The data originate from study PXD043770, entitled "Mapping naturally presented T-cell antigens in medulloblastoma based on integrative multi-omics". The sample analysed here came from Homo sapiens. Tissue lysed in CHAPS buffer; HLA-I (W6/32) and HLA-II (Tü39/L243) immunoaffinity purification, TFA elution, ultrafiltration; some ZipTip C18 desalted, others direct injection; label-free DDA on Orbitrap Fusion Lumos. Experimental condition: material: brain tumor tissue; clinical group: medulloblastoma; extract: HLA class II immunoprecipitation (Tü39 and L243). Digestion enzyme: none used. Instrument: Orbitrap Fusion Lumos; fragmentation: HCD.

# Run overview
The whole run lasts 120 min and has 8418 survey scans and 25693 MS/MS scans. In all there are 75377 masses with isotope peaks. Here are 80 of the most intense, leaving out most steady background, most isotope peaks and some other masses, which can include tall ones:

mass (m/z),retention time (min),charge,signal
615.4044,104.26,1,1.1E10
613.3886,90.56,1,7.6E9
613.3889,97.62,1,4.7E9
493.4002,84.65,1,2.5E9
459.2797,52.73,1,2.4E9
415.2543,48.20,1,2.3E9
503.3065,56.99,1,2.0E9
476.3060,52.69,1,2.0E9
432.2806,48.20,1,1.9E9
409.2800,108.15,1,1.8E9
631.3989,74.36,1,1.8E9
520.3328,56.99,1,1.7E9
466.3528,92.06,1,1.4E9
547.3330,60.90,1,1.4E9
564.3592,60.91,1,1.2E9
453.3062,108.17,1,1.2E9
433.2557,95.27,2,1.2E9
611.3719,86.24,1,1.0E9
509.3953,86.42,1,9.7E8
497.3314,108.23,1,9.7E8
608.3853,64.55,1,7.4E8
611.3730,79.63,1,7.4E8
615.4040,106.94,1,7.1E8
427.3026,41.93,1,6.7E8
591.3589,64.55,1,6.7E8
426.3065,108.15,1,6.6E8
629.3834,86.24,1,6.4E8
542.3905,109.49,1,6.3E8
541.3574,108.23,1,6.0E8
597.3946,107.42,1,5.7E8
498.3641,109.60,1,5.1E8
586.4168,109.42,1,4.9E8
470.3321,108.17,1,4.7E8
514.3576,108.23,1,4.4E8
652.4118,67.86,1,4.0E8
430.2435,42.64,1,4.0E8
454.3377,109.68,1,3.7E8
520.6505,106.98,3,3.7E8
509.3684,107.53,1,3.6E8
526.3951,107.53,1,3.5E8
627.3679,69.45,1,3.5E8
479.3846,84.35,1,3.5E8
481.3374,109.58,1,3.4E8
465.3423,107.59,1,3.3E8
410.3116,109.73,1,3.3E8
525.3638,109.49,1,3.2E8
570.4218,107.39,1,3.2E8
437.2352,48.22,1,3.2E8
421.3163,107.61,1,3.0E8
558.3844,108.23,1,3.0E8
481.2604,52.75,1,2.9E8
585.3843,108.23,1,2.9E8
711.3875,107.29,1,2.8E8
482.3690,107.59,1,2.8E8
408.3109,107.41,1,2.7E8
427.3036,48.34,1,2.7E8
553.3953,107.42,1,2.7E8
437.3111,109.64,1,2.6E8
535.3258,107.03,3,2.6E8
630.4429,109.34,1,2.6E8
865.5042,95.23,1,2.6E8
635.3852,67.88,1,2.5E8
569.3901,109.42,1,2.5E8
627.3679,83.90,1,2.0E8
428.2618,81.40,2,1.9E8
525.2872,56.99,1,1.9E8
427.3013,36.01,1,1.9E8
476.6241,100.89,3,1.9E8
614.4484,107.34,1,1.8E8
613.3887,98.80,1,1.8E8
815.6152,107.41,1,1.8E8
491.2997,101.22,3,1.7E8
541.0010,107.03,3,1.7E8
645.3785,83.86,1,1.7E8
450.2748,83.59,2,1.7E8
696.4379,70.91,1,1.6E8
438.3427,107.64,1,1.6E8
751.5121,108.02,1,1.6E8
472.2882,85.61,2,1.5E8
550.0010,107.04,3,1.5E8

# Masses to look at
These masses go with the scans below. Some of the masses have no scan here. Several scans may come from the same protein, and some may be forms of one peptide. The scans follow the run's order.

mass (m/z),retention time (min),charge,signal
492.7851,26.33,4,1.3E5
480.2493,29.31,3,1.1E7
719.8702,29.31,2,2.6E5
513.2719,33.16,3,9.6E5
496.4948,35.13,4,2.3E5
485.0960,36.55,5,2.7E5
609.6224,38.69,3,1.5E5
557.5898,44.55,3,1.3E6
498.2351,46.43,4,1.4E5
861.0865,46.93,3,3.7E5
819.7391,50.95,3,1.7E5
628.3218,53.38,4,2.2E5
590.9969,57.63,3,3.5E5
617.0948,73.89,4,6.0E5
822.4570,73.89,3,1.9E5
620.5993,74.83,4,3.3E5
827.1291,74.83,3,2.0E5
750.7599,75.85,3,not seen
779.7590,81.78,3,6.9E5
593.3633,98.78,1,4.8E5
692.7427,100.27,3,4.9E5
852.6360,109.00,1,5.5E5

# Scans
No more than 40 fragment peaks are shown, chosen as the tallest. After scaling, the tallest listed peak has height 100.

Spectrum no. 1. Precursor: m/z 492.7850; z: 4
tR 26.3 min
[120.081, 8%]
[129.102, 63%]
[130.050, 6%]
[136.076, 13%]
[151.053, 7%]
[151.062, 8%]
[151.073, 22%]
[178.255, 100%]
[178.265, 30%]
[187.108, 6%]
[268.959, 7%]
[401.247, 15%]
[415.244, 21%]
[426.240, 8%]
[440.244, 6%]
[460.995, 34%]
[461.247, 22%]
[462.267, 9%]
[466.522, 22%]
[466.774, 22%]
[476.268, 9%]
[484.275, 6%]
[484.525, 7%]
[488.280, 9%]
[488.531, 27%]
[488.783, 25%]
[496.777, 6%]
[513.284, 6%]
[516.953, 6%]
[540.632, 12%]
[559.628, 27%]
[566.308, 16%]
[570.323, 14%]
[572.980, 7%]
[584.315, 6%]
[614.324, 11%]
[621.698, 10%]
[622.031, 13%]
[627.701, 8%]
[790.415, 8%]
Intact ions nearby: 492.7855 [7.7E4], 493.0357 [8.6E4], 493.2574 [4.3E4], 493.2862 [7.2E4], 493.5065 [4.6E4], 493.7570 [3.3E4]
Marked peaks: 120.08 is imm. F, 136.08 is imm. Y, 415.24 is b6 2+, 426.24 is y11 3+, 488.28 is precursor-H2O 4+, 488.53 is precursor-NH3 4+, 488.78 is precursor-NH3 4+ 13C, 496.78 is b7 2+, 570.32 is y10 2+, 621.70 is b15 3+, 622.03 is b15 3+ 13C
Assignment: KRFLFHYSKTQKLGKS (90%)

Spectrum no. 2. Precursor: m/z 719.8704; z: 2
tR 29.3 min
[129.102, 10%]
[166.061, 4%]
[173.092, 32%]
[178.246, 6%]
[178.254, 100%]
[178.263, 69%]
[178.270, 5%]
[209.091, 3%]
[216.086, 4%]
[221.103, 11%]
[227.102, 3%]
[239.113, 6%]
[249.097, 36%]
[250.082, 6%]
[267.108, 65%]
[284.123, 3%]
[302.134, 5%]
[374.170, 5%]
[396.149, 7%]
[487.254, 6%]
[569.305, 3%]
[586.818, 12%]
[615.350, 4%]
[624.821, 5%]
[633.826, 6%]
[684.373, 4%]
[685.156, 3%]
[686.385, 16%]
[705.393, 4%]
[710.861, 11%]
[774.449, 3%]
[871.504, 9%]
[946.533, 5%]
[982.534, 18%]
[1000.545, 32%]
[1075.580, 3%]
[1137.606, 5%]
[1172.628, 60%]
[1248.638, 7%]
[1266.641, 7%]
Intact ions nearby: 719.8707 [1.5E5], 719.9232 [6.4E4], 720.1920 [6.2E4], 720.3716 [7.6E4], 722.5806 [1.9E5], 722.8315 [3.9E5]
Marked peaks: 173.09 is y2, 209.09 is internal PE-H2O, 227.10 is internal PE, 239.11 is a2, 249.10 is b2-H2O, 267.11 is b2, 284.12 is y3-H2O, 302.13 is y3, 374.17 is internal PEF, 487.25 is y5, 569.31 is b10 2+, 586.82 is y11 2+, 615.35 is internal PEFLK, 624.82 is b11-H2O 2+, 633.83 is b11 2+, 686.39 is y7, 710.86 is precursor-H2O 2+, 946.53 is y9, 1075.58 is y10, 1137.61 is b10, 1172.63 is y11, 1248.64 is b11-H2O, 1266.64 is b11
Assignment: EHPEFLKAGKEPG (99%)

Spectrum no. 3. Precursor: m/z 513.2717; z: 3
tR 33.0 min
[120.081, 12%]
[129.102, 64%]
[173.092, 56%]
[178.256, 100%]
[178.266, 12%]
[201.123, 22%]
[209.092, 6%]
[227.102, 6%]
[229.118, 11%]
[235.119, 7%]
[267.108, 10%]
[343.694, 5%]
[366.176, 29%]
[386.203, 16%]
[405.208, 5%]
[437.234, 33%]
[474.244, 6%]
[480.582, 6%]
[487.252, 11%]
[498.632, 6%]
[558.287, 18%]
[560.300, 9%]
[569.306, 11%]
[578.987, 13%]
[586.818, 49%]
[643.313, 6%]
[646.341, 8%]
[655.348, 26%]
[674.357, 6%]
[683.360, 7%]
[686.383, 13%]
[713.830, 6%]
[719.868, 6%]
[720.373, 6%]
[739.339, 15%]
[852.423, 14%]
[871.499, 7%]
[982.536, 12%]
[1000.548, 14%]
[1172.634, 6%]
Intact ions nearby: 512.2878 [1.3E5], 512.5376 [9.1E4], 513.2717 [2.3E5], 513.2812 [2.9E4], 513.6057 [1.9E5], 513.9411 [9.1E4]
Against scan 2, this peptide measures about 99.07 Da heavier. The peaks in common include that scan's y2, y5, y7, y11 and y11 2+. Moved by the same mass, divided by the ion's charge: scan 2's b2 to 366.18 (b3 here), b11 2+ to 683.36 (b12 2+ here).
Marked peaks: 120.08 is imm. F, 173.09 is y2, 201.12 is a2, 209.09 is internal PE-H2O, 227.10 is internal PE, 229.12 is b2, 235.12 is internal HP, 267.11 is internal EH, 343.69 is y7 2+, 366.18 is b3, 386.20 is internal AGKE, 437.23 is y12 3+, 487.25 is y5, 558.29 is y6, 586.82 is y11 2+, 646.34 is y12-H2O 2+, 655.35 is y12 2+, 674.36 is b12-H2O 2+, 683.36 is b12 2+, 686.38 is y7, 719.87 is y13 2+, 720.37 is y13 2+ 13C, 739.34 is b6, 852.42 is b7, 1172.63 is y11
Assignment: VEHPEFLKAGKEPG (99%)

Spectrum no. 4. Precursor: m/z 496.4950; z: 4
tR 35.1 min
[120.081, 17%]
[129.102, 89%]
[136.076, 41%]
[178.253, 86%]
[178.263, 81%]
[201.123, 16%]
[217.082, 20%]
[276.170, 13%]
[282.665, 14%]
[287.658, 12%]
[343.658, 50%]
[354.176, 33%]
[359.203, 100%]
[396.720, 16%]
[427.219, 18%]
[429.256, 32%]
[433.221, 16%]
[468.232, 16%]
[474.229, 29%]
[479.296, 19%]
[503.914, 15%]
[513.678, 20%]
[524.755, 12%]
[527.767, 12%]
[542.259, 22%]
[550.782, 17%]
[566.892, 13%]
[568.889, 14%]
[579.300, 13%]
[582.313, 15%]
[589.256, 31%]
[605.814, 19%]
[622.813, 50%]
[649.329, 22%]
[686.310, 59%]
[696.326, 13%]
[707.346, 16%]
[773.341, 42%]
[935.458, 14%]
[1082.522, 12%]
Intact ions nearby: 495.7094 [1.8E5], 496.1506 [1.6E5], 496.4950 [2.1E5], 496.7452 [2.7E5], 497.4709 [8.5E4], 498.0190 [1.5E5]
Marked peaks: 120.08 is imm. F, 136.08 is imm. Y, 276.17 is internal FK, 287.66 is b5-H2O 2+, 343.66 is y6 2+, 354.18 is b6 2+, 359.20 is y3, 429.26 is b4, 433.22 is b11 3+, 468.23 is b8 2+, 474.23 is y4, 503.91 is b13 3+, 524.76 is y9 2+, 542.26 is b14 3+, 589.26 is y5, 605.81 is b10 2+, 649.33 is b11 2+, 686.31 is y6, 696.33 is y12 2+, 707.35 is b6, 773.34 is y7, 935.46 is b8, 1082.52 is b9
Assignment: RSGKYDLDFKSPDDPSR (99%)

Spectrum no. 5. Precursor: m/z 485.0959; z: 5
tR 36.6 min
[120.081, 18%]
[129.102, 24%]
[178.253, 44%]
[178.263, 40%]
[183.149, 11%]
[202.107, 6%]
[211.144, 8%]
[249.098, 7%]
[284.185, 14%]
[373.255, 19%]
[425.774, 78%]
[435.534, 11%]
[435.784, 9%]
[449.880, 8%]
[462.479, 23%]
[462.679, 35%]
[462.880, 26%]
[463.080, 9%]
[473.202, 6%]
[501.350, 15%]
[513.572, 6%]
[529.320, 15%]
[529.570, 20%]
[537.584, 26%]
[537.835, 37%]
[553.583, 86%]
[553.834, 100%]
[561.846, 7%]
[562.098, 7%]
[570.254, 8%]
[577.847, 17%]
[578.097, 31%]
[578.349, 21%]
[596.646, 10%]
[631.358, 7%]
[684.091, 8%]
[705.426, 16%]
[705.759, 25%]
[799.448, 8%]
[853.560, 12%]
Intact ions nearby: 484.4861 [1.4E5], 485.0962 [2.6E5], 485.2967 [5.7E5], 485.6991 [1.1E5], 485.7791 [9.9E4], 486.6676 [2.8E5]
Marked peaks: 183.15 is a2, 211.14 is b2, 373.26 is y3, 462.48 is y20 5+, 462.68 is y20 5+ 13C, 462.88 is y20 5+ 13C2, 463.08 is y20 5+ 13C3, 501.35 is y4, 705.43 is y18 3+, 705.76 is y18 3+ 13C, 853.56 is y8
Assignment: IPPPYDKKKRM(+15.99)VVPAALKVVR (90%)

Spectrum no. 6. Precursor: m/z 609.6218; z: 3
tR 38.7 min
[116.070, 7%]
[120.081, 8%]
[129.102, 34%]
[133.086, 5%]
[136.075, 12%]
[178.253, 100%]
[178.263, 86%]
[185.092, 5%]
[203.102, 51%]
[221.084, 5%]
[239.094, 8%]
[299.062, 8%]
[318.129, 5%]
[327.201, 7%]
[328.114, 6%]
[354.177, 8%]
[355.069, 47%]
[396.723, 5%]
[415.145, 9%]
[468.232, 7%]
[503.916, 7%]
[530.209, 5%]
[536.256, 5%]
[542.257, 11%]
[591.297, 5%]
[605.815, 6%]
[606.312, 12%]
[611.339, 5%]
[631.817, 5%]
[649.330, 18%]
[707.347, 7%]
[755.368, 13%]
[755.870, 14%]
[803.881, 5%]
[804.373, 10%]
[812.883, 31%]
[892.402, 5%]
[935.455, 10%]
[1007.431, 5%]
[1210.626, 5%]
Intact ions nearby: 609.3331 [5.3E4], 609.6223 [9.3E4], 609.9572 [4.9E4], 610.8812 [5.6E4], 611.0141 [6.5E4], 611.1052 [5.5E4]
Relative to scan 4, this peptide measures about 156.11 Da lighter. Recurring here: that scan's b6, b6 2+, b8, b8 2+, b10 2+ and b11 2+. Moved by the same mass: scan 4's y3 to 203.10 (y2 here), y4 to 318.13 (y3 here), y6 to 530.21 (y5 here).
Marked peaks: 120.08 is imm. F, 136.08 is imm. Y, 185.09 is y2-H2O, 203.10 is y2, 318.13 is y3, 328.11 is internal PDD, 354.18 is b6 2+, 415.15 is y4-H2O, 468.23 is b8 2+, 530.21 is y5, 605.82 is b10 2+, 649.33 is b11 2+, 707.35 is b6, 755.37 is b13 2+, 755.87 is b13 2+ 13C, 803.88 is b14-H2O 2+, 804.37 is b14-NH3 2+, 812.88 is b14 2+, 892.40 is y8, 935.46 is b8, 1007.43 is y9, 1210.63 is b10
Assignment: RSGKYDLDFKSPDDPS (90%)

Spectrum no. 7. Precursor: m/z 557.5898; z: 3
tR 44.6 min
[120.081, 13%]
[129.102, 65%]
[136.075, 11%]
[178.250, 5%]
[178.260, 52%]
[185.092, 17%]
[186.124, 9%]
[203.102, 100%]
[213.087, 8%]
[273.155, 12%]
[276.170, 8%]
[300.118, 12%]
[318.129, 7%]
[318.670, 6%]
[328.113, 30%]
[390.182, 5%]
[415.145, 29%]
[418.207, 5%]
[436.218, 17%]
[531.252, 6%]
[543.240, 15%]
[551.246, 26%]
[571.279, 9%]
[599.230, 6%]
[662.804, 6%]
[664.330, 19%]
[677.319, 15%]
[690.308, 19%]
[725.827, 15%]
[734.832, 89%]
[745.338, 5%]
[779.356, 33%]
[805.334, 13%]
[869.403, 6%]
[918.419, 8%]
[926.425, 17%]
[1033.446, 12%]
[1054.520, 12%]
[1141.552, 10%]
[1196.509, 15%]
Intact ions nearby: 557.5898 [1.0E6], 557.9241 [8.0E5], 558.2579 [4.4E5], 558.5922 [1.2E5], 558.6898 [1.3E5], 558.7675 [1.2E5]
Against scan 6, the neutral mass is about 156.10 Da lighter. The peaks in common include that scan's y2 and y3. Moved by the same mass, divided by the ion's charge: that scan's b6 to 551.25 (b5 here), b8 to 779.36 (b7 here), b8 2+ to 390.18 (b7 2+ here), b10 to 1054.52 (b9 here), b11 2+ to 571.28 (b10 2+ here).
Marked peaks: 120.08 is imm. F, 136.08 is imm. Y, 185.09 is y2-H2O, 186.12 is internal GK, 203.10 is y2, 213.09 is internal PD, 273.16 is b3, 276.17 is internal FK, 300.12 is y3-H2O, 318.13 is y3, 328.11 is internal PDD, 390.18 is b7 2+, 415.15 is y4-H2O, 418.21 is b4-H2O, 436.22 is b4, 551.25 is b5, 571.28 is b10 2+, 599.23 is y6-H2O, 664.33 is b6, 677.32 is b12 2+, 725.83 is b13-H2O 2+, 734.83 is b13 2+, 745.34 is y7, 779.36 is b7, 926.43 is b8, 1054.52 is b9, 1141.55 is b10
Assignment: SGKYDLDFKSPDDPS (99%)

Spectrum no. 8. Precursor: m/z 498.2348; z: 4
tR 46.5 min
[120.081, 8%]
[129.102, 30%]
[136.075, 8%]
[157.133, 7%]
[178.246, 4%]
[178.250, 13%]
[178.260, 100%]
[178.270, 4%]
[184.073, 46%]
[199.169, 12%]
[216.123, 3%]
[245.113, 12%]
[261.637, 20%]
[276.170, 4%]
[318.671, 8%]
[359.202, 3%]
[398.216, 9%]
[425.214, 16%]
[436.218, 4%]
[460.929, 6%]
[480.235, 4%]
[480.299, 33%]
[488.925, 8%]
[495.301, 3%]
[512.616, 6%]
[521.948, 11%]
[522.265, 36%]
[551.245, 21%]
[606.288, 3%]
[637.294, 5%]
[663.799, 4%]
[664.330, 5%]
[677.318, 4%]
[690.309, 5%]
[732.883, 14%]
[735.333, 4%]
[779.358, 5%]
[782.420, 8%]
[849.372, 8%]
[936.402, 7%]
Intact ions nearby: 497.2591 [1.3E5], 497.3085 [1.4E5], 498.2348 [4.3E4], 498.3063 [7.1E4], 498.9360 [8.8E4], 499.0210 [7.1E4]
Against scan 7, the neutral mass is about 319.16 Da heavier. The peaks in common include scan 7's b4, b5, b6, b7 and b12 2+. Moved by the same mass: scan 7's y2 to 522.27 (y4 here), y3 to 637.29 (y5 here).
Marked peaks: 120.08 is imm. F, 136.08 is imm. Y, 261.64 is y4 2+, 425.21 is y3, 436.22 is b4, 522.27 is y4, 551.25 is b5, 606.29 is y10 2+, 637.29 is y5, 663.80 is y11 2+, 664.33 is b6, 677.32 is b12 2+, 779.36 is b7, 849.37 is y7, 936.40 is y8
Assignment: SGKYDLDFKSPDDPSRY (99%)

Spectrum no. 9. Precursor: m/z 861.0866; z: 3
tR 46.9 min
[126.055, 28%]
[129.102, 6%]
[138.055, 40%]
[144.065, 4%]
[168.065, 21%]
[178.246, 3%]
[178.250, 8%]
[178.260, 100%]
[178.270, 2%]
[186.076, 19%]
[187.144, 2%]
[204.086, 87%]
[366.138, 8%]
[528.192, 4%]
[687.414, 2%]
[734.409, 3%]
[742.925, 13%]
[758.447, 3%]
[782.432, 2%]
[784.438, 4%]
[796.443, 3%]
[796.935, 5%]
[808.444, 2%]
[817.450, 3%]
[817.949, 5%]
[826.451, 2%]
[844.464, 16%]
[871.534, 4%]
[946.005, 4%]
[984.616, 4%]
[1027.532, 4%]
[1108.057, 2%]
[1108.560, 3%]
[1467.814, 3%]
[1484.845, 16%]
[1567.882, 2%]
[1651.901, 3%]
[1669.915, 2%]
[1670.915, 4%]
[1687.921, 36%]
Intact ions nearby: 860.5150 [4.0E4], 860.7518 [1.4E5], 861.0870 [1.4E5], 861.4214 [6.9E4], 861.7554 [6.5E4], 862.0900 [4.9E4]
Marked peaks: nothing assigned
Assignment: unassigned

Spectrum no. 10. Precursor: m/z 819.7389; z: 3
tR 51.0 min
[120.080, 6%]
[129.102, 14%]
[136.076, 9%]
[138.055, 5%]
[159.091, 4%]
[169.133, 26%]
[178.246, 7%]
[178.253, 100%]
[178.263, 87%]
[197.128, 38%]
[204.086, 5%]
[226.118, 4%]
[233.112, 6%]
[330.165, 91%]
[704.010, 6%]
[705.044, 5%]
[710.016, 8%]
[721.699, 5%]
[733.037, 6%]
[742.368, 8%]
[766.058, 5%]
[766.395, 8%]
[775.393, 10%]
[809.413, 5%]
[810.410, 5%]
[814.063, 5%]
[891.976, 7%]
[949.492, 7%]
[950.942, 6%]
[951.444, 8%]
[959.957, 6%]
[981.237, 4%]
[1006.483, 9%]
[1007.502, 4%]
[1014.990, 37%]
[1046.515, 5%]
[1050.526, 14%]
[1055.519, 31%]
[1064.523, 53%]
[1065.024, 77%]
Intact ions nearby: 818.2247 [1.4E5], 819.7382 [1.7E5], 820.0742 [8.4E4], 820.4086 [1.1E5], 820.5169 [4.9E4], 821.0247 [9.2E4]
Marked peaks: 159.09 is imm. W, 233.11 is y2, 330.17 is y3, 814.06 is precursor-NH3 3+, 950.94 is b17 2+, 951.44 is b17 2+ 13C, 1006.48 is b18-NH3 2+, 1014.99 is b18 2+, 1055.52 is b19-H2O 2+, 1064.52 is b19 2+, 1065.02 is b19 2+ 13C
Assignment: DDDGTGQKQIWRIEGSNKVPVD (60%)

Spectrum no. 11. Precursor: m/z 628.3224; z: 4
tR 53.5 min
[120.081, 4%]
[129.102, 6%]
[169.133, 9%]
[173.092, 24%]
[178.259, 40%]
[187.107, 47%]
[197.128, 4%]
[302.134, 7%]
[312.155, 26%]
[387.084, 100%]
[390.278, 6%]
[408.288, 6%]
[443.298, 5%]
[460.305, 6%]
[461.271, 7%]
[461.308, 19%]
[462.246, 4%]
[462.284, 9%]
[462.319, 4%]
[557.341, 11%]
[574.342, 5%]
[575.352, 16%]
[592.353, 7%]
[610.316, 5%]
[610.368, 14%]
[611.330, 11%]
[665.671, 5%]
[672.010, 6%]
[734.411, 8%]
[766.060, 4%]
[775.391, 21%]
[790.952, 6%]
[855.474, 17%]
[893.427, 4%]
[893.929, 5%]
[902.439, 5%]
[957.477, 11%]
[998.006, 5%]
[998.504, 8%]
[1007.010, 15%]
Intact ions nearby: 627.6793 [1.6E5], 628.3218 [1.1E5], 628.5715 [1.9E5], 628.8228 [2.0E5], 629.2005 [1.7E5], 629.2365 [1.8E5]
Marked peaks: 187.11 is y2, 302.13 is y3, 312.16 is internal PVD, 775.39 is b21 3+, 893.43 is b16 2+, 893.93 is b16 2+ 13C, 957.48 is b17 2+, 998.01 is b18-H2O 2+, 998.50 is b18-NH3 2+, 1007.01 is b18 2+
Assignment: DDGTGQKQIWRIEGSNKVPVDPA (60%)

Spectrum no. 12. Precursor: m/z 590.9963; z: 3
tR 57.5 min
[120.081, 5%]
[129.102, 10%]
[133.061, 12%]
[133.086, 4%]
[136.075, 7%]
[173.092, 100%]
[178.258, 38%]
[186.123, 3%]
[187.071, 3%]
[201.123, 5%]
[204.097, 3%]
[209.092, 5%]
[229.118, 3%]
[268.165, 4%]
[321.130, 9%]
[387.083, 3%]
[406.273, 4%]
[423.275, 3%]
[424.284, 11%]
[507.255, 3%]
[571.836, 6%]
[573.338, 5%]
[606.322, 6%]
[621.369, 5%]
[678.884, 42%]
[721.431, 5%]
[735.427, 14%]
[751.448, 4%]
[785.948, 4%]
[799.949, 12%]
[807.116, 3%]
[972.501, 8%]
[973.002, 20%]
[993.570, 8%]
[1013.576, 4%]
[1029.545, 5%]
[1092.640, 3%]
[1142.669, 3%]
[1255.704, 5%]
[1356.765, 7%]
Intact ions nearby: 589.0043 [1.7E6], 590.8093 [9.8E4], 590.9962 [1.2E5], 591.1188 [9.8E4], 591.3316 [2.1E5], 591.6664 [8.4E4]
Marked peaks: 136.08 is imm. Y, 173.09 is y2, 186.12 is internal GK, 201.12 is internal DL-CO, 229.12 is internal DL, 507.26 is b5, 571.84 is b11 2+, 606.32 is b6, 621.37 is b12 2+, 678.88 is b13 2+, 735.43 is b14 2+, 799.95 is b15 2+, 1142.67 is b11, 1356.77 is b13
Assignment: TGGKYVPRAVLVDLEPG (90%)

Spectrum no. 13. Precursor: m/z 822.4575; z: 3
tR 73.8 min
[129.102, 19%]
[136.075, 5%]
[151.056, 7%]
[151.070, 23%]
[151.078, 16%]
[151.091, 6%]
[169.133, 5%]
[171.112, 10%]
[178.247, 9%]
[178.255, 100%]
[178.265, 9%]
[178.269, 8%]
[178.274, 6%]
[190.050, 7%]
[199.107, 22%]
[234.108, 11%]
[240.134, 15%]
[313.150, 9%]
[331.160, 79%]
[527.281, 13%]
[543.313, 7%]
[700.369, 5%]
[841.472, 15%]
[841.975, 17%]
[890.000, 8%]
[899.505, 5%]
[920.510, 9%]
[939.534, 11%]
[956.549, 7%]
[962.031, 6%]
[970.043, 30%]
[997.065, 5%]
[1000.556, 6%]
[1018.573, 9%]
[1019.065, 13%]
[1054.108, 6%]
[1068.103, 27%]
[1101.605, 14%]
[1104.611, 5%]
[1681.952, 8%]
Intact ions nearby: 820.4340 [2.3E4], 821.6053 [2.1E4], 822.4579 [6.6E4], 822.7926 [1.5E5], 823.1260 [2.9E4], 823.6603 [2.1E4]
Marked peaks: 171.11 is internal GL, 199.11 is internal PT, 234.11 is y2, 240.13 is b2-H2O, 313.15 is y3-H2O, 331.16 is y3, 527.28 is y5, 920.51 is b15 2+, 962.03 is y16-H2O 2+, 970.04 is b16 2+, 1018.57 is b17 2+, 1019.07 is y17-NH3 2+, 1068.10 is b18 2+, 1104.61 is y19 2+
Assignment: KEPGLQIWRVEKFDLVPVPTN (90%)

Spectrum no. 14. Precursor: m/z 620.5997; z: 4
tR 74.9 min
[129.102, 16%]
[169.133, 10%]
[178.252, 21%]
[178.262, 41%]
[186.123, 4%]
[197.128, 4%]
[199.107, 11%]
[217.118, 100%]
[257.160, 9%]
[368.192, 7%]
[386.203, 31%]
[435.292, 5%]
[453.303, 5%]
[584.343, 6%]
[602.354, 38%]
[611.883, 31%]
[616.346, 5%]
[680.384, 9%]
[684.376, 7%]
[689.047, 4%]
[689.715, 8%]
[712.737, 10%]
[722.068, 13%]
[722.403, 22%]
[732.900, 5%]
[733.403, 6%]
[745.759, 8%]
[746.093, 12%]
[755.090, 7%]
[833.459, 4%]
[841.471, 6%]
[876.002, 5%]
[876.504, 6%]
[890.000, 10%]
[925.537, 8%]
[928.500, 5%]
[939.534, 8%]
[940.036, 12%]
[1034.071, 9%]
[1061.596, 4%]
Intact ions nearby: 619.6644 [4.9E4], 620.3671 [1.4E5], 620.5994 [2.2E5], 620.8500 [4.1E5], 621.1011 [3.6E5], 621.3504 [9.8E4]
Marked peaks: 169.13 is internal VP-CO, 186.12 is internal GK, 197.13 is internal VP, 199.11 is y2-H2O, 217.12 is y2, 257.16 is b3, 368.19 is b4-H2O, 386.20 is b4, 616.35 is precursor-NH3 4+, 689.72 is b18 3+, 722.07 is b19 3+, 722.40 is y7-H2O, 732.90 is b13 2+, 733.40 is b13 2+ 13C, 755.09 is b20 3+, 841.47 is y14-NH3 2+, 1034.07 is b18 2+
Assignment: AGKEPGLQIWRVEKFDLVPVPT (90%)

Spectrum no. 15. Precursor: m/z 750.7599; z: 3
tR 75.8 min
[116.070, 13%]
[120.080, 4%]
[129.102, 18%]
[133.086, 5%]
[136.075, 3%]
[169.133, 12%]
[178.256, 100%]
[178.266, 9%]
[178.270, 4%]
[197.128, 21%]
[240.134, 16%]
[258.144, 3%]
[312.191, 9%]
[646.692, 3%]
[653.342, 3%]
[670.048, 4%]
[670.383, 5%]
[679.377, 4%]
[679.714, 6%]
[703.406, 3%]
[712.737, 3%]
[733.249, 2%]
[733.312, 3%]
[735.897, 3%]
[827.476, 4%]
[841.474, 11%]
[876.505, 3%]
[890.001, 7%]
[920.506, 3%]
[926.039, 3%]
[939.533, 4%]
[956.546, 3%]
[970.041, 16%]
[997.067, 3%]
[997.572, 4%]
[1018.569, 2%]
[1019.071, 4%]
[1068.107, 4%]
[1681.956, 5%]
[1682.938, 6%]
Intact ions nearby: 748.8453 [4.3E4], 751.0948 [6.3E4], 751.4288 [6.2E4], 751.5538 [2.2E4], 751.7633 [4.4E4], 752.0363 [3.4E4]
Relative to scan 13, this peptide measures about 215.09 Da lighter. The peaks in common include that scan's b15 2+, b16 2+, b17 2+ and b18 2+. Moved by the same mass, divided by the ion's charge: scan 13's y3 to 116.07 (y1 here), y5 to 312.19 (y3 here), y19 2+ to 997.07 (y17 2+ here).
Marked peaks: 116.07 is y1, 120.08 is imm. F, 197.13 is y2-H2O, 240.13 is b2-H2O, 258.14 is b2, 312.19 is y3, 920.51 is b15 2+, 939.53 is y16-H2O 2+, 970.04 is b16 2+, 997.07 is y17 2+, 997.57 is y17 2+ 13C, 1018.57 is b17 2+, 1019.07 is b17 2+ 13C, 1068.11 is b18 2+
Assignment: KEPGLQIWRVEKFDLVPVP (90%)

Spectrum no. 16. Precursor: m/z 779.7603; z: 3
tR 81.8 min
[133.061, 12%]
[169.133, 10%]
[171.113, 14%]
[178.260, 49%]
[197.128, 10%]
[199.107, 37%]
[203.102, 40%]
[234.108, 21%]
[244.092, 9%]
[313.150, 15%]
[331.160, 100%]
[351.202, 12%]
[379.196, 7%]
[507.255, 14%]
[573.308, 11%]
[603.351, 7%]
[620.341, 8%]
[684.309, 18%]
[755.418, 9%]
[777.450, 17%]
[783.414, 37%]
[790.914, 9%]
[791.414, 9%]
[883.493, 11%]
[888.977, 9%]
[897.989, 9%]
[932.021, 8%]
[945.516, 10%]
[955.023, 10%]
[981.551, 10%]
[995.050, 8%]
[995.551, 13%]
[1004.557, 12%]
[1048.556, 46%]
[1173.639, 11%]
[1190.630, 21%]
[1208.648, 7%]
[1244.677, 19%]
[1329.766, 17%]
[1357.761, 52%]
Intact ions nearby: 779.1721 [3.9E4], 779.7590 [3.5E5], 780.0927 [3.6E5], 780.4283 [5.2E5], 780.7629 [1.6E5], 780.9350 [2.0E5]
Marked peaks: 133.06 is y1, 169.13 is internal VP-CO, 171.11 is internal GL, 197.13 is internal VP, 199.11 is a2, 234.11 is y2, 313.15 is y3-H2O, 331.16 is y3, 379.20 is b4-H2O, 507.26 is b5-H2O, 620.34 is b6-H2O, 790.91 is b13-H2O 2+, 791.41 is b13-H2O 2+ 13C, 897.99 is y15-H2O 2+, 945.52 is b16-H2O 2+, 995.05 is b17-H2O 2+, 995.55 is b17-NH3 2+, 1190.63 is b10-H2O, 1208.65 is b10
Assignment: EPGLQIWRVEKFDLVPVPTN (90%)

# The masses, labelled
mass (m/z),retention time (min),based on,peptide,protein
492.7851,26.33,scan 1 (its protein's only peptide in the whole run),KRFLFHYSKTQKLGKS,NMU (rests on one peptide)
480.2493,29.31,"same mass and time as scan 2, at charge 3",EHPEFLKAGKEPG,GSN
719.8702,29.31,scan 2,EHPEFLKAGKEPG,GSN
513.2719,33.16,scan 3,VEHPEFLKAGKEPG,GSN
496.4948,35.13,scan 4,RSGKYDLDFKSPDDPSR,ENO1
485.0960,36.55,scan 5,IPPPYDKKKRM(+15.99)VVPAALKVVR,RPL13A (or a close relative)
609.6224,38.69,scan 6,RSGKYDLDFKSPDDPS,ENO1
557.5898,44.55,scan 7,SGKYDLDFKSPDDPS,ENO1
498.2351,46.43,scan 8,SGKYDLDFKSPDDPSRY,ENO1
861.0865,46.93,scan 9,no label,-
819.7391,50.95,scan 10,DDDGTGQKQIWRIEGSNKVPVD (uncertain),"GSN, if the peptide is right"
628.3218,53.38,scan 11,DDGTGQKQIWRIEGSNKVPVDPA (uncertain),"GSN, if the peptide is right"
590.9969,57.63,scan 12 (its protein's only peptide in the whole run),TGGKYVPRAVLVDLEPG,TUBB4B (rests on one peptide)
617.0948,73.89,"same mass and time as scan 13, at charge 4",KEPGLQIWRVEKFDLVPVPTN,GSN
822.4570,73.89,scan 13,KEPGLQIWRVEKFDLVPVPTN,GSN
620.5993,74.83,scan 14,AGKEPGLQIWRVEKFDLVPVPT,GSN
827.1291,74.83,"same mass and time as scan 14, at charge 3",AGKEPGLQIWRVEKFDLVPVPT,GSN
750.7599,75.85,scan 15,KEPGLQIWRVEKFDLVPVP,GSN
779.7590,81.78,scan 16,EPGLQIWRVEKFDLVPVPTN,GSN
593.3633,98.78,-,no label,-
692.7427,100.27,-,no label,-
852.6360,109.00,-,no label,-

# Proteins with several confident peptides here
- Scans 2, 3, 13, 14, 15 and 16: 6 peptides of Gelsolin (GSN, P06396). These scans cover residues 54-84 of its 782 residues. Scans 10 and 11 may belong here too.
- Scans 4, 6, 7 and 8: 4 peptides of Alpha-enolase (ENO1, P06733). These scans cover residues 253-270 of its 434 residues.